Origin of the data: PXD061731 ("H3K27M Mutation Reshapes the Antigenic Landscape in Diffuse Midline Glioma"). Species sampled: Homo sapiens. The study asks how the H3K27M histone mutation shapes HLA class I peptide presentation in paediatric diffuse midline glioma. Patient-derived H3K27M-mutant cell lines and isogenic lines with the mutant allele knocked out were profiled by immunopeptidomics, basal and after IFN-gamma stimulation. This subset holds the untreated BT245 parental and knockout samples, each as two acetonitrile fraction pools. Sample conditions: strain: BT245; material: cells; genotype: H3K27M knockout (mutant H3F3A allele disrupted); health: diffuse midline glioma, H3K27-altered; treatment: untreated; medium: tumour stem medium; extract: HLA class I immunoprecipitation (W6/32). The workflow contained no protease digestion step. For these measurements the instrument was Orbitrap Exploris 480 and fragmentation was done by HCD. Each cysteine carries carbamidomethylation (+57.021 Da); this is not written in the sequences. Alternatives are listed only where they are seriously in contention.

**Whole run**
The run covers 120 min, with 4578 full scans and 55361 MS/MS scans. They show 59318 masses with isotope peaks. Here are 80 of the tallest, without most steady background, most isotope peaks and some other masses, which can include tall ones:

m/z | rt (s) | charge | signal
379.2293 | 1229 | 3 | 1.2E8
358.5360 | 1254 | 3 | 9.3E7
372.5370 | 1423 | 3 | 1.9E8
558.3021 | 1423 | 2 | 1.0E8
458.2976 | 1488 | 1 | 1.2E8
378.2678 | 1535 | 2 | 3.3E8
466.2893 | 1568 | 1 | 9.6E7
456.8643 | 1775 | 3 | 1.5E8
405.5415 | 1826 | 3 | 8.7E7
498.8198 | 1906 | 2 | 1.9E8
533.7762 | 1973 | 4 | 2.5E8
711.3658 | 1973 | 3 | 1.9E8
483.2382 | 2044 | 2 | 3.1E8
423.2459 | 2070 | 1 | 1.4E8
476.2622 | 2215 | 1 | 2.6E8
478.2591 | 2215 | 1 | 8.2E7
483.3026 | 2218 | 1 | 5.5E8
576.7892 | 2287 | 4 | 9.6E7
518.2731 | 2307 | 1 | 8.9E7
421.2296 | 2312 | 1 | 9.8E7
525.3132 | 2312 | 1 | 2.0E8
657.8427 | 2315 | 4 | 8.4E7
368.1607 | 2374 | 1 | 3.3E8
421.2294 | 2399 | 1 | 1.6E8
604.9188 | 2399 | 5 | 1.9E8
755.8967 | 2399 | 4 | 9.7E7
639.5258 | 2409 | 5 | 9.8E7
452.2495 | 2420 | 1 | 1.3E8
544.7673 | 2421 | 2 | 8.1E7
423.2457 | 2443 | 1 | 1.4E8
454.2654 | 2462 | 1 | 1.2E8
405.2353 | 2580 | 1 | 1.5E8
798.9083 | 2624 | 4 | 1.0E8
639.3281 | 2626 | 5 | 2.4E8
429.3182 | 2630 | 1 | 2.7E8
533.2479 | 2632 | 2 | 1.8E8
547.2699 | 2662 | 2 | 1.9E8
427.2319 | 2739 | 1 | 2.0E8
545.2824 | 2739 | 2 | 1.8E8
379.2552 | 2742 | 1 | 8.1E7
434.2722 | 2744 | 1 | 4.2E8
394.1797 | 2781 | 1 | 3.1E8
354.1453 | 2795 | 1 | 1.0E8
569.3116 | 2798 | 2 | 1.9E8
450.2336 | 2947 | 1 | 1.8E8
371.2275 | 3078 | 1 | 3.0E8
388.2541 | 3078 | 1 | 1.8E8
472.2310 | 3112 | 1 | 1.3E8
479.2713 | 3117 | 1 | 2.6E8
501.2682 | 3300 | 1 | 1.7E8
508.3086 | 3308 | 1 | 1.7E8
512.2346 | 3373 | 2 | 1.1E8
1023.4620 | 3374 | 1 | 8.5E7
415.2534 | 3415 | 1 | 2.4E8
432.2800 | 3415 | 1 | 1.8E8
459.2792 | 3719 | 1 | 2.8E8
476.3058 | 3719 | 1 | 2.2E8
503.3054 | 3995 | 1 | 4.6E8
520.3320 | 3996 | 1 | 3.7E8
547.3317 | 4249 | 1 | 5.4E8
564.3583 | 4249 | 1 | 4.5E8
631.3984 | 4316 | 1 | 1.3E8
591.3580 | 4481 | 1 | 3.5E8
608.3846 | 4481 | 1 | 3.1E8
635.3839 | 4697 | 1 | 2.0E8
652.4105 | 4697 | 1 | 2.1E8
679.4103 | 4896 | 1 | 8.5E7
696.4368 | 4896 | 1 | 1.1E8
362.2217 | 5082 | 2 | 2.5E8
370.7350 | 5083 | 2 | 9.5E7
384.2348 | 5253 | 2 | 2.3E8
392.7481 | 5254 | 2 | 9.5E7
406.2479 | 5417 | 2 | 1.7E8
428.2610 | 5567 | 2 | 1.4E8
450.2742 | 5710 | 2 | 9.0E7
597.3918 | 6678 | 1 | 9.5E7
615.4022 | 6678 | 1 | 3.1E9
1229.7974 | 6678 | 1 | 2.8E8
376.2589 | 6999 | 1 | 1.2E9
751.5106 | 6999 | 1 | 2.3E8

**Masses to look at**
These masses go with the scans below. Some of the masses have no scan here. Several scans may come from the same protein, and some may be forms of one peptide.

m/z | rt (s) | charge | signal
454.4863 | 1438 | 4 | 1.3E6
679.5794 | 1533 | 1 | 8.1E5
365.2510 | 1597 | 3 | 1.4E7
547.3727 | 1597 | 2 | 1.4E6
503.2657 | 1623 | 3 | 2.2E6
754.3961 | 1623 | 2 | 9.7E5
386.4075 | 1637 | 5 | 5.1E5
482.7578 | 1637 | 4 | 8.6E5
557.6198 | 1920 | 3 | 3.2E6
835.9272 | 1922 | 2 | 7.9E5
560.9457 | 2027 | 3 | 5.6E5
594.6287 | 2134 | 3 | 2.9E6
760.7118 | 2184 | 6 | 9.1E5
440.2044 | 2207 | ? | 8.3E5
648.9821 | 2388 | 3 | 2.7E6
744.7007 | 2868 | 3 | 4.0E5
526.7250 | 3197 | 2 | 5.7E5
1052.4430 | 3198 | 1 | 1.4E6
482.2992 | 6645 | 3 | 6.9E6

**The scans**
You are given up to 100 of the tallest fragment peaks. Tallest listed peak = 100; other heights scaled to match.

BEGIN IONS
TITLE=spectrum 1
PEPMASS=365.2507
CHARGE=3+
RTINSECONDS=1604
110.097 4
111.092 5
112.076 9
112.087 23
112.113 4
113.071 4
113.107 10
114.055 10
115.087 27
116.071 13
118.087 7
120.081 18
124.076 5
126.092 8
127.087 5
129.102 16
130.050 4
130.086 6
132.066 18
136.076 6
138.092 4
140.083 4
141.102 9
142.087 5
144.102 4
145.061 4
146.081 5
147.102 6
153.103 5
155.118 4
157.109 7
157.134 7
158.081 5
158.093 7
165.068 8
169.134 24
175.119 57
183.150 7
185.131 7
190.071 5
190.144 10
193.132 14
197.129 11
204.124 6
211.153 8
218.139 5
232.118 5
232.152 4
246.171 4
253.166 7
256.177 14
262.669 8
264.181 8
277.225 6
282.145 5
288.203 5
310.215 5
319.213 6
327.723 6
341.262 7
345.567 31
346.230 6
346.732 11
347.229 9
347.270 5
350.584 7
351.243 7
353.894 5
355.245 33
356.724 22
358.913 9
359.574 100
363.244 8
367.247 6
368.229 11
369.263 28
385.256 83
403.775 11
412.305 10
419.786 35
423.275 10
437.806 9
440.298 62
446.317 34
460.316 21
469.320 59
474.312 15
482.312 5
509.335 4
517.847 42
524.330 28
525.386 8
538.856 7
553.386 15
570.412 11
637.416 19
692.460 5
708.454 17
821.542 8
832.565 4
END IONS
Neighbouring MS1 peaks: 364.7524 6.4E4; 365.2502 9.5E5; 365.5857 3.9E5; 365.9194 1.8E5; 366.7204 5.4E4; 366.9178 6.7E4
Explained peaks: 175.119 -> y1 +R; 288.203 -> y2 +I; 385.256 -> y3 +P; 193.132 -> y3²⁺; 327.723 -> y5²⁺ +IR; 363.244 -> y6²⁺ +A; 419.786 -> y7²⁺ +I; 469.320 -> y8²⁺ +V; 256.177 -> b2 +RV; 369.263 -> b3 +I; 185.131 -> b3²⁺; 440.298 -> b4 +A; 553.386 -> b5 +I; 355.245 -> b6²⁺ +R; 403.775 -> b7²⁺ +P; 460.316 -> b8²⁺ +I; 157.109 -> y1-H2O; 158.093 -> y1-NH3; 367.247 -> y3-H2O; 368.229 -> y3-NH3; 524.330 -> y4-NH3; 262.669 -> y4-NH3²⁺; 637.416 -> y5-NH3; 319.213 -> y5-NH3²⁺; 708.454 -> y6-NH3; 821.542 -> y7-NH3; 423.275 -> b4-NH3; 692.460 -> b6-NH3; 346.732 -> b6-NH3²⁺; 341.262 -> a3; 412.305 -> a4; 525.386 -> a5; 359.574 -> precursor-NH3³⁺; 112.087 -> imm. R-NH3
Sequences that fit:
1. RVIAIRPIR: very strong, 99%

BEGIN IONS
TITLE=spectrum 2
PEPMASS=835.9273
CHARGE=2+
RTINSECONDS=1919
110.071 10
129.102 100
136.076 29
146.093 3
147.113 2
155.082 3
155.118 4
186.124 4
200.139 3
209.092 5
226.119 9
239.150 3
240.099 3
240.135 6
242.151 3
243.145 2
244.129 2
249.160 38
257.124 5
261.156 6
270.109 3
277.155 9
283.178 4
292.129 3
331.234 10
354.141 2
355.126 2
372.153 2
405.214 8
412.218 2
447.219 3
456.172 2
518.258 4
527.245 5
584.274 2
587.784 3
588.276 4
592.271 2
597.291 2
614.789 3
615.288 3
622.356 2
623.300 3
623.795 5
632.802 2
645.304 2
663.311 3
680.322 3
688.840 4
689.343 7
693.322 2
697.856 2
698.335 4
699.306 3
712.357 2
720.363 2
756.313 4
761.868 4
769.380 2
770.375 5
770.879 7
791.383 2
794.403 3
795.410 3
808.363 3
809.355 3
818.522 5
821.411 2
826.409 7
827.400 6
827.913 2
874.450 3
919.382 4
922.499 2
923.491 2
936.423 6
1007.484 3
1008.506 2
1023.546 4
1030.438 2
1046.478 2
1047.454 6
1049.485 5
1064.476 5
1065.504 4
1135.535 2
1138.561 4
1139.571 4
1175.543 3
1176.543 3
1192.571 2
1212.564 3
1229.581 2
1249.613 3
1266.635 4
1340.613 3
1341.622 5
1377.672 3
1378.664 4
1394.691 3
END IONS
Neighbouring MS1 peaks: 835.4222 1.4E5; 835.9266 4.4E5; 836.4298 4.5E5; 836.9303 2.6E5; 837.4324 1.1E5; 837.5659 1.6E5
Explained peaks: 331.234 -> y3 +KAL; 622.356 -> y5 +YQ; 794.403 -> y7 +GD; 922.499 -> y8 +K; 1023.546 -> y9 +T; 1266.635 -> y11 +QD; 1394.691 -> y12 +Q; 697.856 -> y12²⁺; 277.155 -> b2 +YI; 405.214 -> b3 +Q; 1049.485 -> b9; 1212.564 -> b10 +Y; 1340.613 -> b11 +Q; 770.375 -> b13²⁺ +KA; 720.363 -> y6-NH3; 1249.613 -> y11-NH3; 1377.672 -> y12-NH3; 688.840 -> y12-H2O²⁺; 761.868 -> b13-NH3²⁺; 249.160 -> a2; 372.153 -> int QQD; 136.076 -> imm. Y; 770.879 -> b13²⁺ 13C; 1341.622 -> b11 13C; 1378.664 -> y12-NH3 13C
Sequences that fit:
1. YIQQDTKGDYQKAL: very strong, 99%

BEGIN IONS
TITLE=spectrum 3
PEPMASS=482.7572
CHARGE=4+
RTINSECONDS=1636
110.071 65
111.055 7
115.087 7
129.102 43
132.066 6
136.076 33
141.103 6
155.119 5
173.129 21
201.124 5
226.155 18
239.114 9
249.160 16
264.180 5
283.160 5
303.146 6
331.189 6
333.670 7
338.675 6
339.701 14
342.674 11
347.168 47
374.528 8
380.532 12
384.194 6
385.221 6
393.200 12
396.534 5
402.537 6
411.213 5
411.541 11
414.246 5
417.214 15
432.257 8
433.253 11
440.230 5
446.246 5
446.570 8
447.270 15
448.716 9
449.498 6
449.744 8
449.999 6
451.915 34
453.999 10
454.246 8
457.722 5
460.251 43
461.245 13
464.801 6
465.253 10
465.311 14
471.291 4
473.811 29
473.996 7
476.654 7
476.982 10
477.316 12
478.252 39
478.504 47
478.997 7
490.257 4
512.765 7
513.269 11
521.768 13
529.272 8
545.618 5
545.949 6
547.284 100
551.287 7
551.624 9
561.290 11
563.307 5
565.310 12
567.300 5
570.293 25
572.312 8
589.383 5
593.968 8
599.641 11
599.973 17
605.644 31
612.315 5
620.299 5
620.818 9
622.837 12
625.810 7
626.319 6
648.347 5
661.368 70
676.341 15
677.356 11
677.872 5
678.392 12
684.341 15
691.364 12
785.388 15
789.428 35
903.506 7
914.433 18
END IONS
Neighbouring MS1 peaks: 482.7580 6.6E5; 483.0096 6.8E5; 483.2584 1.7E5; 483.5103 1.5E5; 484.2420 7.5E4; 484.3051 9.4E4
Explained peaks: 347.168 -> y3 +GRD; 460.251 -> y4 +I; 547.284 -> y5 +S; 684.341 -> y6 +H; 342.674 -> y6²⁺; 785.388 -> y7 +T; 393.200 -> y7²⁺; 914.433 -> y8 +E; 457.722 -> y8²⁺; 521.768 -> y9²⁺ +K; 570.293 -> y10²⁺ +P; 380.532 -> y10³⁺; 551.287 -> y14³⁺; 605.644 -> y15³⁺ +Y; 433.253 -> b3 +LYR; 661.368 -> b5 +ID; 331.189 -> b5²⁺; 789.428 -> b6 +Q; 572.312 -> b9²⁺ +PKE; 622.837 -> b10²⁺ +T; 691.364 -> b11²⁺ +H; 461.245 -> b11³⁺; 490.257 -> b12³⁺ +S; 529.272 -> y5-H2O; 333.670 -> y6-H2O²⁺; 384.194 -> y7-H2O²⁺; 448.716 -> y8-H2O²⁺; 512.765 -> y9-H2O²⁺; 561.290 -> y10-H2O²⁺; 625.810 -> y11-NH3²⁺; 563.307 -> b9-H2O²⁺; 249.160 -> a2; 478.252 -> precursor-H2O⁴⁺; 478.504 -> precursor-NH3⁴⁺; 173.129 -> int SI-CO; 201.124 -> int SI; 226.155 -> int PK; 239.114 -> int TH; 385.221 -> int RID; 414.246 -> int SIGR; 110.071 -> imm. H; 136.076 -> imm. Y; 551.624 -> y14³⁺ 13C
Sequences that fit:
1. LYRIDQPKETHSIGRD: very strong, 99%

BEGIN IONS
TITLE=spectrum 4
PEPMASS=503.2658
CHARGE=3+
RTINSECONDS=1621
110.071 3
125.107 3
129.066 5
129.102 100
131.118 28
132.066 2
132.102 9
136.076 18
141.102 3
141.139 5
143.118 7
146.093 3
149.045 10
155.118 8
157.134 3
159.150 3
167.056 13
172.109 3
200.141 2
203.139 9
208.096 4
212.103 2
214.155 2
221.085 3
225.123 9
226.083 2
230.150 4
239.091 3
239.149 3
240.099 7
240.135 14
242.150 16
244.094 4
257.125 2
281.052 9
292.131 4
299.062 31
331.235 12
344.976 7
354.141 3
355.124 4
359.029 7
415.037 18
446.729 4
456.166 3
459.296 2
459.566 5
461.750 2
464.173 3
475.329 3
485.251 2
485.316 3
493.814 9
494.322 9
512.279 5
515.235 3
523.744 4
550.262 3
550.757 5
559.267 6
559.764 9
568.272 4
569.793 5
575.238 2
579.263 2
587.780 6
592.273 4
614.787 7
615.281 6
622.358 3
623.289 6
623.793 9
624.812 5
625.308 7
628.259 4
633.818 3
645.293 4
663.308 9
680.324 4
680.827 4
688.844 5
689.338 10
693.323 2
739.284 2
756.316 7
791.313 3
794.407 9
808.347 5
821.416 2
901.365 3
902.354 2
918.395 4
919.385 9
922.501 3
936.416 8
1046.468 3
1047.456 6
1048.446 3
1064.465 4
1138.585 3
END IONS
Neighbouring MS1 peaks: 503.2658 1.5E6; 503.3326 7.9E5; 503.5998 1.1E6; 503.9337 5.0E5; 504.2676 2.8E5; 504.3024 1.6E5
Against scan 2, the neutral mass is about 163.06 Da lighter. Shared peaks include that scan's y3, y5, y7 and y8. Shifted by that mass, divided by the ion's charge: scan 2's b3 to 242.150 (b2 here), b13²⁺ to 688.844 (b12²⁺ here).
Explained peaks: 132.102 -> y1 +L; 203.139 -> y2 +A; 331.235 -> y3 +K; 459.296 -> y4 +Q; 230.150 -> y4²⁺; 622.358 -> y5 +Y; 794.407 -> y7 +GD; 922.501 -> y8 +K; 461.750 -> y8²⁺; 512.279 -> y9²⁺ +T; 1138.585 -> y10 +D; 569.793 -> y10²⁺; 633.818 -> y11²⁺ +Q; 242.150 -> b2 +IQ; 688.844 -> b12²⁺; 624.812 -> y11-H2O²⁺; 625.308 -> y11-NH3²⁺; 689.338 -> y12-NH3²⁺; 225.123 -> b2-NH3; 568.272 -> b5-H2O; 680.324 -> b12-NH3²⁺; 214.155 -> a2; 136.076 -> imm. Y; 680.827 -> b12-NH3²⁺ 13C
Sequences that fit:
1. IQQDTKGDYQKAL: very strong, 99%

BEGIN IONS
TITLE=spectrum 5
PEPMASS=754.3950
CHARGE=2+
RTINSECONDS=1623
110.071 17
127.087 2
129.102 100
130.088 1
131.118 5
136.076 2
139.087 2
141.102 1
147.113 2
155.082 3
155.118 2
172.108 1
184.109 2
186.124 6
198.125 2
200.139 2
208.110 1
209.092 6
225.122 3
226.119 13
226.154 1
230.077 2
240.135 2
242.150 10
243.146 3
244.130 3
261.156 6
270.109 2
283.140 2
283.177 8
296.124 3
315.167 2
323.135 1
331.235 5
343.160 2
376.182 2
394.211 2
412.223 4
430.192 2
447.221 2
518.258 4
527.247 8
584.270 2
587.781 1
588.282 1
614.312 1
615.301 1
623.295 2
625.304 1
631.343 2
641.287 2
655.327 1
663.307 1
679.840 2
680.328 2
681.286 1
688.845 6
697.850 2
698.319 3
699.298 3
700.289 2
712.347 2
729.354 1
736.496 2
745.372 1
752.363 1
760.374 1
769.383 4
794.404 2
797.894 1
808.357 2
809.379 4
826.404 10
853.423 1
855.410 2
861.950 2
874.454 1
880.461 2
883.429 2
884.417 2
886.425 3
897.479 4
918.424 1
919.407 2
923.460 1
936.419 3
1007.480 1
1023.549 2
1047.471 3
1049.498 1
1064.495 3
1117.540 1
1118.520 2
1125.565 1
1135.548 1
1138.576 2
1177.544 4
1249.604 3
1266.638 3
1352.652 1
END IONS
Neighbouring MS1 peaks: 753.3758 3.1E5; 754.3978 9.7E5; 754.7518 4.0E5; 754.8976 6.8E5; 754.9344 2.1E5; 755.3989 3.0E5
Same neutral mass as scan 4, in a different charge state and at about the same time. Recurring here: that scan's b2, b12²⁺, y3, y7 and y10.
Explained peaks: 331.235 -> y3 +KAL; 794.404 -> y7; 1023.549 -> y9 +TK; 1138.576 -> y10 +D; 1266.638 -> y11 +Q; 697.850 -> y12²⁺ +Q; 242.150 -> b2 +IQ; 886.425 -> b8; 1049.498 -> b9 +Y; 1177.544 -> b10 +Q; 688.845 -> b12²⁺ +KA; 1249.604 -> y11-NH3; 625.304 -> y11-NH3²⁺; 225.122 -> b2-NH3; 679.840 -> b12-H2O²⁺; 680.328 -> b12-NH3²⁺; 136.076 -> imm. Y
Sequences that fit:
1. IQQDTKGDYQKAL: strong, 90%

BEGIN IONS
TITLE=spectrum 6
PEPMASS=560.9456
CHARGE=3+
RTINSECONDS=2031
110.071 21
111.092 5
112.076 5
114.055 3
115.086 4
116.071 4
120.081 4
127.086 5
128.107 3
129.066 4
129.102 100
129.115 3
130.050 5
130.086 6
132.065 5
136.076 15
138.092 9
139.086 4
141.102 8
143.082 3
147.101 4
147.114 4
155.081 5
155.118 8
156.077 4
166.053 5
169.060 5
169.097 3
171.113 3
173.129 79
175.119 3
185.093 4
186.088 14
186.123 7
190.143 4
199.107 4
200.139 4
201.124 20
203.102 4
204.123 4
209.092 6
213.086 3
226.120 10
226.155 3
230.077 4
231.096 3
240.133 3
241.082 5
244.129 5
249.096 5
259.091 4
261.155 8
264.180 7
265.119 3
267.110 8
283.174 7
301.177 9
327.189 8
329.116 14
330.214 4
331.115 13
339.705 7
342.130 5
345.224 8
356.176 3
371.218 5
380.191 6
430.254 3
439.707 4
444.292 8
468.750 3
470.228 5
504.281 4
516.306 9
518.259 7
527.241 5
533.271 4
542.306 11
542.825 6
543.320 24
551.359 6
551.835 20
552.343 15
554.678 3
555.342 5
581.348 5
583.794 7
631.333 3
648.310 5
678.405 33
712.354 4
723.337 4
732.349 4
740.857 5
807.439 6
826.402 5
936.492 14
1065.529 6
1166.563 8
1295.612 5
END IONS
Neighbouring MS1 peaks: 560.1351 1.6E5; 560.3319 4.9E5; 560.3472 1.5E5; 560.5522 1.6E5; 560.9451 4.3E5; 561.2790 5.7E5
Explained peaks: 345.224 -> y3 +RVA; 444.292 -> y4 +V; 581.348 -> y5 +H; 678.405 -> y6 +P; 339.705 -> y6²⁺; 807.439 -> y7 +E; 936.492 -> y8 +E; 468.750 -> y8²⁺; 1065.529 -> y9 +E; 533.271 -> y9²⁺; 1166.563 -> y10 +T; 583.794 -> y10²⁺; 1295.612 -> y11 +E; 648.310 -> y11²⁺; 712.354 -> y12²⁺ +Q; 740.857 -> y13²⁺ +G; 201.124 -> b2 +SL; 171.113 -> y2-H2O; 732.349 -> y13-NH3²⁺; 240.133 -> b3-H2O; 173.129 -> a2; 110.071 -> imm. H; 129.115 -> imm. R
Sequences that fit:
1. SLGQETEEEPHVRVA: very strong, 99%

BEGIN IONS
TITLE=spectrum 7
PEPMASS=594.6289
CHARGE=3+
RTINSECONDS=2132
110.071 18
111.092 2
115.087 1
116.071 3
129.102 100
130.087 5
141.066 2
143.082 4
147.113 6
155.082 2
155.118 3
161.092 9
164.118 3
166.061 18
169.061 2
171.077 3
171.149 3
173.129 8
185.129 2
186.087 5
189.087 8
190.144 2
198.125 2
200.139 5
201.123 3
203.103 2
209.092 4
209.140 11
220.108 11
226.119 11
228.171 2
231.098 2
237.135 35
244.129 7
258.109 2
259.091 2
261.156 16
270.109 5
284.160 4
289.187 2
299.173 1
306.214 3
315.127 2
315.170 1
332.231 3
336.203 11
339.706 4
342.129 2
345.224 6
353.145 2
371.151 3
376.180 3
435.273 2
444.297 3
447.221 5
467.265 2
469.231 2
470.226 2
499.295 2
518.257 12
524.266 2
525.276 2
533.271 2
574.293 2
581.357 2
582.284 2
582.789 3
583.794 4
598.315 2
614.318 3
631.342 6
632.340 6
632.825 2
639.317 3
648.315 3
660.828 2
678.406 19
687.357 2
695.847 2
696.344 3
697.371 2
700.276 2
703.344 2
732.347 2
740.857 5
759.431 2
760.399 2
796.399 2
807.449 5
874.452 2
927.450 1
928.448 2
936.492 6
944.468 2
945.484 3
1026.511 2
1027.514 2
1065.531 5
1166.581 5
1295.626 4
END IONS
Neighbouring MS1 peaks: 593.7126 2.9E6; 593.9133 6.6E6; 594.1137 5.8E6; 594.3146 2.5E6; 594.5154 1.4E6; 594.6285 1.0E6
Compared with scan 6, the neutral mass is about 101.05 Da heavier. Shared peaks include scan 6's y8, y9, y9²⁺, y10, y10²⁺, y11, y11²⁺ and y13²⁺.
Explained peaks: 345.224 -> y3 +RVA; 444.297 -> y4 +V; 581.357 -> y5 +H; 678.406 -> y6 +P; 339.706 -> y6²⁺; 807.449 -> y7 +E; 936.492 -> y8 +E; 1065.531 -> y9 +E; 533.271 -> y9²⁺; 1166.581 -> y10 +T; 583.794 -> y10²⁺; 1295.626 -> y11 +E; 648.315 -> y11²⁺; 740.857 -> y13²⁺ +GQ; 189.087 -> b2 +TS; 524.266 -> y9-H2O²⁺; 639.317 -> y11-H2O²⁺; 703.344 -> y12-H2O²⁺; 732.347 -> y13-NH3²⁺; 171.077 -> b2-H2O; 284.160 -> b3-H2O; 470.226 -> b5-NH3; 161.092 -> a2; 299.173 -> int LGQ; 110.071 -> imm. H
Sequences that fit:
1. TSLGQETEEEPHVRVA: very strong, 99%

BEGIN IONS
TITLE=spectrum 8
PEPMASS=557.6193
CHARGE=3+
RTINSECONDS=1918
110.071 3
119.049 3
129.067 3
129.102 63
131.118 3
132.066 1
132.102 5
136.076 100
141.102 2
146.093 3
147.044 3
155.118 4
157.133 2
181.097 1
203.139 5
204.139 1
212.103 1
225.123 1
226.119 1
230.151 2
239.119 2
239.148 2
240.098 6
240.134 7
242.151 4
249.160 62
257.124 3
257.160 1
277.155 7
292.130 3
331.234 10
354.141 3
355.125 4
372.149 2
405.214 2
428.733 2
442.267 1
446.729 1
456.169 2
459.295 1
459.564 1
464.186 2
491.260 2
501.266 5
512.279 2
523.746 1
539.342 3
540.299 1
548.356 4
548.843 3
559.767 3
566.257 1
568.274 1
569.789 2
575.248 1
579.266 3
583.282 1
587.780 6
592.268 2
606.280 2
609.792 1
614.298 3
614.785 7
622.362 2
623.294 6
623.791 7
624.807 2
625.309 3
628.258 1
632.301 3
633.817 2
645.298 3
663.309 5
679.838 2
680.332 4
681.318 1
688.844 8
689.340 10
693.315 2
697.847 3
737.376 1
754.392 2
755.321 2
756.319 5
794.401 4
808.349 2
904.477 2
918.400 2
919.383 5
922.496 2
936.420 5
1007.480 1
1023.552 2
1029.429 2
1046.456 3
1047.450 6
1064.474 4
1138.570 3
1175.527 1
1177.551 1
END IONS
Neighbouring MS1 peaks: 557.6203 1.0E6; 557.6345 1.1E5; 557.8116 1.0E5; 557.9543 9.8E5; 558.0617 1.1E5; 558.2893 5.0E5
The same neutral mass as scan 2, at another charge and at about the same time. Shared peaks include that scan's b2, b3, y3, y5, y7, y8, y9 and y12²⁺.
Explained peaks: 132.102 -> y1 +L; 203.139 -> y2 +A; 331.234 -> y3 +K; 459.295 -> y4 +Q; 230.151 -> y4²⁺; 622.362 -> y5 +Y; 737.376 -> y6 +D; 794.401 -> y7 +G; 922.496 -> y8 +K; 1023.552 -> y9 +T; 512.279 -> y9²⁺; 1138.570 -> y10 +D; 569.789 -> y10²⁺; 633.817 -> y11²⁺ +Q; 697.847 -> y12²⁺ +Q; 754.392 -> y13²⁺ +I; 277.155 -> b2 +YI; 405.214 -> b3 +Q; 442.267 -> y4-NH3; 904.477 -> y8-H2O; 624.807 -> y11-H2O²⁺; 625.309 -> y11-NH3²⁺; 688.844 -> y12-H2O²⁺; 689.340 -> y12-NH3²⁺; 249.160 -> a2; 242.151 -> int IQ; 257.124 -> int QQ; 257.160 -> int QK; 292.130 -> int YQ; 372.149 -> int QQD; 491.260 -> int YQKA; 136.076 -> imm. Y
Sequences that fit:
1. YIQQDTKGDYQKAL: very strong, 99%

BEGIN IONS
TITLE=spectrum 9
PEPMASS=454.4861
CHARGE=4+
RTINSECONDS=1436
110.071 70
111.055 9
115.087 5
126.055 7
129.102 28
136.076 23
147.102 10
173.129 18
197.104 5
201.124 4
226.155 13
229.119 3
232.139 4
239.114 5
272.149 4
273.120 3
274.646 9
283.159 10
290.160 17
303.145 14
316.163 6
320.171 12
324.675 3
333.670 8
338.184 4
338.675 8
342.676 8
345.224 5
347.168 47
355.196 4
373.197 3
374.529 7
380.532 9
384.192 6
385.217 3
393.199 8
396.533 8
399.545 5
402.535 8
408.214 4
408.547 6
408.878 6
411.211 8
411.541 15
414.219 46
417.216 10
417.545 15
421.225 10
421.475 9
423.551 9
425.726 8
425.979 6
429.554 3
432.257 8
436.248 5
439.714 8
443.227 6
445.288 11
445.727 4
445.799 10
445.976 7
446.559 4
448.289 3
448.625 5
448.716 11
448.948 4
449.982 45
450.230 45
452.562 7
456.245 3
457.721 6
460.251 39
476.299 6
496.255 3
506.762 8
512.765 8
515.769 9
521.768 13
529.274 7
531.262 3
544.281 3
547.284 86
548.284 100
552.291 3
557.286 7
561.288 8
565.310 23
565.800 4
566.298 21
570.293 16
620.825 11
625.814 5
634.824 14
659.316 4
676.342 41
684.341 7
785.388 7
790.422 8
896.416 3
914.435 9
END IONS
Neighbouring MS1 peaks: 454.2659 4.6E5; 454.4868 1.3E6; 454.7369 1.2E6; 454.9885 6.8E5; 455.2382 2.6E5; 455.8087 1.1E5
Compared with scan 3, the neutral mass is about 113.08 Da lighter. Shared peaks include scan 3's y6²⁺, y7, y7²⁺, y8, y8²⁺, y9²⁺, y10²⁺ and y10³⁺. Moved by the same mass, divided by the ion's charge: scan 3's b3 to 320.171 (b2 here), b5 to 548.284 (b4 here), b5²⁺ to 274.646 (b4²⁺ here), b6 to 676.342 (b5 here), b9²⁺ to 515.769 (b8²⁺ here).
Explained peaks: 347.168 -> y3 +GRD; 460.251 -> y4 +I; 547.284 -> y5 +S; 684.341 -> y6 +H; 342.676 -> y6²⁺; 785.388 -> y7 +T; 393.199 -> y7²⁺; 914.435 -> y8 +E; 457.721 -> y8²⁺; 521.768 -> y9²⁺ +K; 570.293 -> y10²⁺ +P; 380.532 -> y10³⁺; 320.171 -> b2 +YR; 548.284 -> b4 +ID; 274.646 -> b4²⁺; 676.342 -> b5 +Q; 338.675 -> b5²⁺; 515.769 -> b8²⁺ +PKE; 566.298 -> b9²⁺ +T; 634.824 -> b10²⁺ +H; 423.551 -> b10³⁺; 452.562 -> b11³⁺ +S; 273.120 -> y2-NH3; 443.227 -> y4-NH3; 529.274 -> y5-H2O; 333.670 -> y6-H2O²⁺; 384.192 -> y7-H2O²⁺; 896.416 -> y8-H2O; 448.716 -> y8-H2O²⁺; 512.765 -> y9-H2O²⁺; 303.145 -> b2-NH3; 531.262 -> b4-NH3; 659.316 -> b5-NH3; 506.762 -> b8-H2O²⁺; 557.286 -> b9-H2O²⁺; 625.814 -> b10-H2O²⁺; 449.982 -> precursor-H2O⁴⁺; 450.230 -> precursor-NH3⁴⁺; 173.129 -> int SI-CO; 201.124 -> int SI; 226.155 -> int PK; 229.119 -> int ID; 239.114 -> int TH; 338.184 -> int HSI; 355.196 -> int PKE; 385.217 -> int RID; 456.245 -> int PKET; 496.255 -> int KETH; 110.071 -> imm. H; 136.076 -> imm. Y
Sequences that fit:
1. YRIDQPKETHSIGRD: very strong, 99%

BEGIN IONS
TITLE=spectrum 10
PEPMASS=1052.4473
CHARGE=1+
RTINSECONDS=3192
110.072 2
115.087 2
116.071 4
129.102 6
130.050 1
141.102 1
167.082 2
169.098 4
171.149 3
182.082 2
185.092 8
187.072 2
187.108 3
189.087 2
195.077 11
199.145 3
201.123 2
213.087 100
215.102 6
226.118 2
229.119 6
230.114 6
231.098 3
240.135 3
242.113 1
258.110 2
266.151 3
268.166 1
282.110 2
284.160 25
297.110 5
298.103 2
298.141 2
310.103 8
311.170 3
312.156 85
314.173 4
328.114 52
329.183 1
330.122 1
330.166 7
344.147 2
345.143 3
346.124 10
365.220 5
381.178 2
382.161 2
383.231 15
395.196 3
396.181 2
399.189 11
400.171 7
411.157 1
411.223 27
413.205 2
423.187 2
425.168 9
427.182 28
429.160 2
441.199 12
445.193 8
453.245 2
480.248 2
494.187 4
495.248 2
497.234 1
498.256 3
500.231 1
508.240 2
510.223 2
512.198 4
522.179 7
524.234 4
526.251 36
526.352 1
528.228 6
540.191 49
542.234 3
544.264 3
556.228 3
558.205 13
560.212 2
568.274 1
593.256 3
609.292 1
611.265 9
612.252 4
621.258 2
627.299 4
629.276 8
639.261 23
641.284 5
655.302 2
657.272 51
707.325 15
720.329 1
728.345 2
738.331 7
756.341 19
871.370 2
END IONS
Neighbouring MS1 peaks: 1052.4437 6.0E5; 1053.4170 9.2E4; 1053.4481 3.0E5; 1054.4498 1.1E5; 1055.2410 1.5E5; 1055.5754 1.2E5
Explained peaks: 182.082 -> y1 +Y; 297.110 -> y2 +D; 396.181 -> y3 +V; 495.248 -> y4 +V; 707.325 -> y6 +PD; 231.098 -> b2 +ET; 346.124 -> b3 +D; 558.205 -> b5 +PD; 657.272 -> b6 +V; 756.341 -> b7 +V; 871.370 -> b8 +D; 425.168 -> b4-H2O; 540.191 -> b5-H2O; 639.261 -> b6-H2O; 738.331 -> b7-H2O; 629.276 -> a6; 728.345 -> a7; 312.156 -> int PDV; 314.173 -> int DVV; 328.114 -> int DPD; 411.223 -> int PDVV; 427.182 -> int DPDV; 429.160 -> int TDPD; 526.251 -> int PDVVD
Sequences that fit:
1. ETDPDVVDY: very strong, 99%

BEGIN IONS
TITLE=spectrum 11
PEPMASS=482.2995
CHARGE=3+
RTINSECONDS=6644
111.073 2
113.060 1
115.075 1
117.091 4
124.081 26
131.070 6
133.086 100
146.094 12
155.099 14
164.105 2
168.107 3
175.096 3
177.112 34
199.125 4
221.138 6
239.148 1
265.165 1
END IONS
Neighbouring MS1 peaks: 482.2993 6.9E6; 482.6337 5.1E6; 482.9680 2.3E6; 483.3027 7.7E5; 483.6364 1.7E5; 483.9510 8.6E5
Explained peaks: none
Sequences that fit: no peptide assigned

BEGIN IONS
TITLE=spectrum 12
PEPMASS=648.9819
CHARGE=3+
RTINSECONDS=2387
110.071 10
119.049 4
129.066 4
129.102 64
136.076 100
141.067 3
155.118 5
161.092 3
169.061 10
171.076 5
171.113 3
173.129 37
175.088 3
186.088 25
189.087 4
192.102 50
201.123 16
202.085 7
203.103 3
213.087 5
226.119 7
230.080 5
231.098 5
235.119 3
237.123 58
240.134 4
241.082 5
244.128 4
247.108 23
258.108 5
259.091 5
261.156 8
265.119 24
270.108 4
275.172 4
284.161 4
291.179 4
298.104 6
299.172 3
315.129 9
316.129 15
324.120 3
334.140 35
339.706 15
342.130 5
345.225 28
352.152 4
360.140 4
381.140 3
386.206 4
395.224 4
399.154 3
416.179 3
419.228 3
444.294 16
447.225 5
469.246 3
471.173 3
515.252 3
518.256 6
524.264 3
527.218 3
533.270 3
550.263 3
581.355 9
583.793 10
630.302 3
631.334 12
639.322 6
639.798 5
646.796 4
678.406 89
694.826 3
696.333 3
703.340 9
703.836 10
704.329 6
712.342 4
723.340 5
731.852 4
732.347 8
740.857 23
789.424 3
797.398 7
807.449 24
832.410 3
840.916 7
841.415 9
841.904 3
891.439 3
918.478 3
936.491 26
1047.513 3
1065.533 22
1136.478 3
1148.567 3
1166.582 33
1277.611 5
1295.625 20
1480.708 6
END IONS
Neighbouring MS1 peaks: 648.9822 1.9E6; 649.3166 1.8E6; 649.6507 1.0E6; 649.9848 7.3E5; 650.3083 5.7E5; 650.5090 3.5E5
Against scan 7, this peptide measures about 163.06 Da heavier. Recurring here: that scan's y7, y8, y9, y9²⁺, y10, y10²⁺, y11 and y13²⁺. Shifted by that mass: scan 7's b2 to 352.152 (b3 here).
Explained peaks: 345.225 -> y3 +RVA; 444.294 -> y4 +V; 581.355 -> y5 +H; 291.179 -> y5²⁺; 678.406 -> y6 +P; 339.706 -> y6²⁺; 807.449 -> y7 +E; 936.491 -> y8 +E; 1065.533 -> y9 +E; 533.270 -> y9²⁺; 1166.582 -> y10 +T; 583.793 -> y10²⁺; 1295.625 -> y11 +E; 712.342 -> y12²⁺ +Q; 1480.708 -> y13 +G; 740.857 -> y13²⁺; 797.398 -> y14²⁺ +L; 840.916 -> y15²⁺ +S; 891.439 -> y16²⁺ +T; 265.119 -> b2 +YT; 352.152 -> b3 +S; 171.113 -> y2-H2O; 395.224 -> y7-H2O²⁺; 918.478 -> y8-H2O; 524.264 -> y9-H2O²⁺; 1148.567 -> y10-H2O; 1277.611 -> y11-H2O; 639.798 -> y11-NH3²⁺; 703.340 -> y12-H2O²⁺; 703.836 -> y12-NH3²⁺; 731.852 -> y13-H2O²⁺; 732.347 -> y13-NH3²⁺; 247.108 -> b2-H2O; 334.140 -> b3-H2O; 447.225 -> b4-H2O; 237.123 -> a2; 161.092 -> int TS-CO; 171.076 -> int TS-H2O; 173.129 -> int SL-CO; 186.088 -> int GQ; 189.087 -> int TS; 201.123 -> int SL; 203.103 -> int ET-CO; 213.087 -> int ET-H2O; 231.098 -> int ET; 235.119 -> int PH; 241.082 -> int EE-H2O; 258.108 -> int QE; 259.091 -> int EE; 299.172 -> int LGQ; 315.129 -> int GQE; 342.130 -> int ETE-H2O; 360.140 -> int ETE; 386.206 -> int SLGQ; 416.179 -> int GQET; 110.071 -> imm. H; 136.076 -> imm. Y; 841.415 -> y15²⁺ 13C
Sequences that fit:
1. YTSLGQETEEEPHVRVA: very strong, 99%

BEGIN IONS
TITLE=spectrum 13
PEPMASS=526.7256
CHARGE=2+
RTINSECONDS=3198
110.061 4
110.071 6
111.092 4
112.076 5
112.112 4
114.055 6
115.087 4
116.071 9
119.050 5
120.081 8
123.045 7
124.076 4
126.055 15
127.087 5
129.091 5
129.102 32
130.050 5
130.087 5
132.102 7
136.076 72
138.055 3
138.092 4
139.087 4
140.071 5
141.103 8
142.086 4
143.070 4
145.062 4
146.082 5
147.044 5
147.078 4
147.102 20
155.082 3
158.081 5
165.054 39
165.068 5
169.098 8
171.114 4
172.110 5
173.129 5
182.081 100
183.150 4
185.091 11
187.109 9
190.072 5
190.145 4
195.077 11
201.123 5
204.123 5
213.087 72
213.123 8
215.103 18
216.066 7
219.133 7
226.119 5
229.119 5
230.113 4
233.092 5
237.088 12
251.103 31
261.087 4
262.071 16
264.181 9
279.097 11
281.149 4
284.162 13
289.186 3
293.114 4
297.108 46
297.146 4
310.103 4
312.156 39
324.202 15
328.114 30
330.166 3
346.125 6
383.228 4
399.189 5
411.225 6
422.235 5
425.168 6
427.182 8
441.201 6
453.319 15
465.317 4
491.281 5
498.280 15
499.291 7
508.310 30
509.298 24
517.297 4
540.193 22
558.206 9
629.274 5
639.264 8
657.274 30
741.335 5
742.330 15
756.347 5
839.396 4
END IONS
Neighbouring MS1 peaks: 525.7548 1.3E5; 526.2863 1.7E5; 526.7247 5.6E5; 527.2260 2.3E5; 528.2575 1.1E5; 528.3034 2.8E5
The same neutral mass as scan 10, at another charge and at about the same time. The peaks in common include that scan's b3, b5, b6, b7, y1 and y2.
Explained peaks: 182.081 -> y1 +Y; 297.108 -> y2 +D; 346.125 -> b3 +ETD; 558.206 -> b5 +PD; 657.274 -> b6 +V; 756.347 -> b7 +V; 279.097 -> y2-H2O; 213.087 -> b2-H2O; 328.114 -> b3-H2O; 425.168 -> b4-H2O; 540.193 -> b5-H2O; 639.264 -> b6-H2O; 629.274 -> a6; 312.156 -> int PDV; 411.225 -> int PDVV; 427.182 -> int DPDV; 136.076 -> imm. Y
Sequences that fit:
1. ETDPDVVDY: very strong, 99%

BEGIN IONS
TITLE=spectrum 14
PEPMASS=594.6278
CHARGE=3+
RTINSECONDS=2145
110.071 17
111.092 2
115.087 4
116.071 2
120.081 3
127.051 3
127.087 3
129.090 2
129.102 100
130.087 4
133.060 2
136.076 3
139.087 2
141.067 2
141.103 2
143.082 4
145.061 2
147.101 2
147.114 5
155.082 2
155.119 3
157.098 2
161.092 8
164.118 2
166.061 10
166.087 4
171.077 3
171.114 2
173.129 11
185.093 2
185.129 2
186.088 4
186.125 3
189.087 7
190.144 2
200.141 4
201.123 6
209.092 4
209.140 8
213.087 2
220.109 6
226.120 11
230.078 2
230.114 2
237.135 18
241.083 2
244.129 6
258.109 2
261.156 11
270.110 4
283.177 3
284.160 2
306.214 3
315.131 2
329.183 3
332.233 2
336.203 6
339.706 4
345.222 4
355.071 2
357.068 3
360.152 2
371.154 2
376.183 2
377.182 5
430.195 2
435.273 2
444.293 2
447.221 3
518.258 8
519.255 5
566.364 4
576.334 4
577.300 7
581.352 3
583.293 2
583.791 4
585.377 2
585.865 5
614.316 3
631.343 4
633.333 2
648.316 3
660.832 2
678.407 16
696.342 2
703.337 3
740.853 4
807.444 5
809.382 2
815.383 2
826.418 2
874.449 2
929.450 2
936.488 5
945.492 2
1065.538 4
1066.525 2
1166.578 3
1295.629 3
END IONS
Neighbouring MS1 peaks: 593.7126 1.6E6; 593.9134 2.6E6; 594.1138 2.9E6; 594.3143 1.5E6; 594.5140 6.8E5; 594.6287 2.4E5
Same precursor as scan 7 and at about the same time. The peaks in common include that scan's y7, y8, y9, y10, y10²⁺, y11, y11²⁺ and y13²⁺.
Explained peaks: 345.222 -> y3 +RVA; 444.293 -> y4 +V; 581.352 -> y5 +H; 678.407 -> y6 +P; 339.706 -> y6²⁺; 807.444 -> y7 +E; 936.488 -> y8 +E; 1065.538 -> y9 +E; 1166.578 -> y10 +T; 583.791 -> y10²⁺; 1295.629 -> y11 +E; 648.316 -> y11²⁺; 740.853 -> y13²⁺ +GQ; 189.087 -> b2 +TS; 171.114 -> y2-H2O; 703.337 -> y12-H2O²⁺; 171.077 -> b2-H2O; 284.160 -> b3-H2O; 161.092 -> a2; 315.131 -> int GQE; 110.071 -> imm. H
Sequences that fit:
1. TSLGQETEEEPHVRVA: very strong, 99%

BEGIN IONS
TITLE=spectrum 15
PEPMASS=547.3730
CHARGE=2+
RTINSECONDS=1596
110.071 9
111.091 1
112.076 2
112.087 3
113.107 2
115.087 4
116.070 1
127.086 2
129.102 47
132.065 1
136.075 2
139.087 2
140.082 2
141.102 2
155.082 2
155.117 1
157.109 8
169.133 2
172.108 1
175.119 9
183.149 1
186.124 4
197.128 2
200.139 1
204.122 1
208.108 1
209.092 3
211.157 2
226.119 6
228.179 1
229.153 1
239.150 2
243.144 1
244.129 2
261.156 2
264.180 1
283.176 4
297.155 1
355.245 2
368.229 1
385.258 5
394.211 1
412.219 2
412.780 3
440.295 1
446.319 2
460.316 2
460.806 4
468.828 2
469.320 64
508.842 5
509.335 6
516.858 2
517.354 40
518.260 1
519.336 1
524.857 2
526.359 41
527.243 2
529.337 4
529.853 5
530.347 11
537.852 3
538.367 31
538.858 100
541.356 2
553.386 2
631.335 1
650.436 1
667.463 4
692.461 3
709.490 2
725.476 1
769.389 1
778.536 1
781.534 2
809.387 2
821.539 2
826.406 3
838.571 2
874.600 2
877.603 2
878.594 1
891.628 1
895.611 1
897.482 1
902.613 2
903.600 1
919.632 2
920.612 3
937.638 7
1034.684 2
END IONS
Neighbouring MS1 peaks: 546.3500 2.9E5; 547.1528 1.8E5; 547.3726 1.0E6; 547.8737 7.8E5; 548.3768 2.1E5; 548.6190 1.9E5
The same neutral mass as scan 1, at another charge and at about the same time. Recurring here: scan 1's b4, b5, b6²⁺, b8²⁺, y1, y3 and y8²⁺.
Explained peaks: 175.119 -> y1 +R; 385.258 -> y3 +PI; 541.356 -> y4 +R; 725.476 -> y6 +AI; 838.571 -> y7 +I; 937.638 -> y8 +V; 469.320 -> y8²⁺; 440.295 -> b4; 553.386 -> b5 +I; 709.490 -> b6 +R; 355.245 -> b6²⁺; 919.632 -> b8 +PI; 460.316 -> b8²⁺; 157.109 -> y1-H2O; 368.229 -> y3-NH3; 821.539 -> y7-NH3; 920.612 -> y8-NH3; 460.806 -> y8-NH3²⁺; 239.150 -> b2-NH3; 692.461 -> b6-NH3; 228.179 -> a2; 891.628 -> a8; 538.367 -> precursor-H2O²⁺; 538.858 -> precursor-NH3²⁺; 112.087 -> imm. R-NH3
Sequences that fit:
1. RVIAIRPIR: very strong, 99%

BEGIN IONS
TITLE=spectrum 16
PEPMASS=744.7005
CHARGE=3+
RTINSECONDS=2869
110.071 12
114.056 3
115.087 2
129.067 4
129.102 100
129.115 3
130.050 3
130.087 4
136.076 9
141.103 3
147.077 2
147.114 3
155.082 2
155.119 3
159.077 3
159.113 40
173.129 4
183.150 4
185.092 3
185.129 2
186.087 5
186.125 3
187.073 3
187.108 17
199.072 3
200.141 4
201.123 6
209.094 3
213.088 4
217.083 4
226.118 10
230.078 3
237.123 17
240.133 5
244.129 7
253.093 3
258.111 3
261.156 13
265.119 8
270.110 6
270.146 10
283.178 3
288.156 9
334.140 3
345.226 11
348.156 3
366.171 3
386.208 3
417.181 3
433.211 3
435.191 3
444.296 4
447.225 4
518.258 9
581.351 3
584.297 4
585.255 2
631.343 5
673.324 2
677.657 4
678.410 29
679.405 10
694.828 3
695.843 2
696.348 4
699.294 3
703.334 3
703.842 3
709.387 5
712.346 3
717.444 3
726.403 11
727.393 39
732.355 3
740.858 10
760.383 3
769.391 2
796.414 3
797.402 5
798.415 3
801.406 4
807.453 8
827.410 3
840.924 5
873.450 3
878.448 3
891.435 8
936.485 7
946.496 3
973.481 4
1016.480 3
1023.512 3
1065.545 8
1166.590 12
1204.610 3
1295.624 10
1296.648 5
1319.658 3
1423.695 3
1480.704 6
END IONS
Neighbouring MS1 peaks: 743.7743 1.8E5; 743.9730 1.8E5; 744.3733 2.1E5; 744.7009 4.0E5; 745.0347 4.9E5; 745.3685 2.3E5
Against scan 12, this peptide measures about 287.16 Da heavier. The peaks in common include scan 12's y10, y11, y12²⁺, y13, y13²⁺, y14²⁺, y15²⁺ and y16²⁺.
Explained peaks: 345.226 -> y3 +RVA; 444.296 -> y4 +V; 581.351 -> y5 +H; 678.410 -> y6 +P; 807.453 -> y7 +E; 936.485 -> y8 +E; 1065.545 -> y9 +E; 1166.590 -> y10 +T; 1295.624 -> y11 +E; 1423.695 -> y12 +Q; 712.346 -> y12²⁺; 1480.704 -> y13 +G; 740.858 -> y13²⁺; 797.402 -> y14²⁺ +L; 840.924 -> y15²⁺ +S; 891.435 -> y16²⁺ +T; 1023.512 -> y18²⁺ +TY; 187.108 -> b2 +SV; 288.156 -> b3 +T; 703.334 -> y12-H2O²⁺; 703.842 -> y12-NH3²⁺; 732.355 -> y13-NH3²⁺; 270.146 -> b3-H2O; 433.211 -> b4-H2O; 159.113 -> a2; 386.208 -> int SLGQ; 110.071 -> imm. H; 129.115 -> imm. R; 136.076 -> imm. Y
Sequences that fit:
1. SVTYTSLGQETEEEPHVRVA: very strong, 99%

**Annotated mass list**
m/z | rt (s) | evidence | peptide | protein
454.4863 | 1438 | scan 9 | YRIDQPKETHSIGRD | C11orf54
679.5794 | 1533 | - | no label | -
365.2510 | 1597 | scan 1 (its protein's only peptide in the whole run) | RVIAIRPIR | LONP2 (rests on one peptide)
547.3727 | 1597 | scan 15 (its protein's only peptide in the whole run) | RVIAIRPIR | LONP2 (rests on one peptide)
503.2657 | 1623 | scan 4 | IQQDTKGDYQKAL | ANXA2 (or a close relative)
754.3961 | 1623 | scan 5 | IQQDTKGDYQKAL | ANXA2 (or a close relative)
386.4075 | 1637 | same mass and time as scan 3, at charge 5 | LYRIDQPKETHSIGRD | C11orf54
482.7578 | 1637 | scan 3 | LYRIDQPKETHSIGRD | C11orf54
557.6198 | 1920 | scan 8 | YIQQDTKGDYQKAL | ANXA2 (or a close relative)
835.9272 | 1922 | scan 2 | YIQQDTKGDYQKAL | ANXA2 (or a close relative)
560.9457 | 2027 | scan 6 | SLGQETEEEPHVRVA | SLC35F1
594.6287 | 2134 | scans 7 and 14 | TSLGQETEEEPHVRVA | SLC35F1
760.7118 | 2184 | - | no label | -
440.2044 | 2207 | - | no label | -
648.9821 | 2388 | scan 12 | YTSLGQETEEEPHVRVA | SLC35F1
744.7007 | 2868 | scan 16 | SVTYTSLGQETEEEPHVRVA | SLC35F1
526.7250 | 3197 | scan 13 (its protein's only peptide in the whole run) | ETDPDVVDY | ARHGAP6 (rests on one peptide)
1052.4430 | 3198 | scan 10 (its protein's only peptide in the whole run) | ETDPDVVDY | ARHGAP6 (rests on one peptide)
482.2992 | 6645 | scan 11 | likely an ethoxylated polymer, in a series with steps of C2H4O | -

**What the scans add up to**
- Scans 2, 4, 5 and 8: 2 peptides of Annexin A2 (ANXA2, P07355). These scans cover residues 318-331 of its 339 residues. Each could also come from a close relative.
- Scans 3 and 9: 2 peptides of Ester hydrolase C11orf54 (C11orf54, Q9H0W9). These scans cover residues 300-315 of its 315 residues.
- Scans 6, 7, 12, 14 and 16: 4 peptides of Solute carrier family 35 member F1 (SLC35F1, Q5T1Q4). These scans cover residues 389-408 of its 408 residues.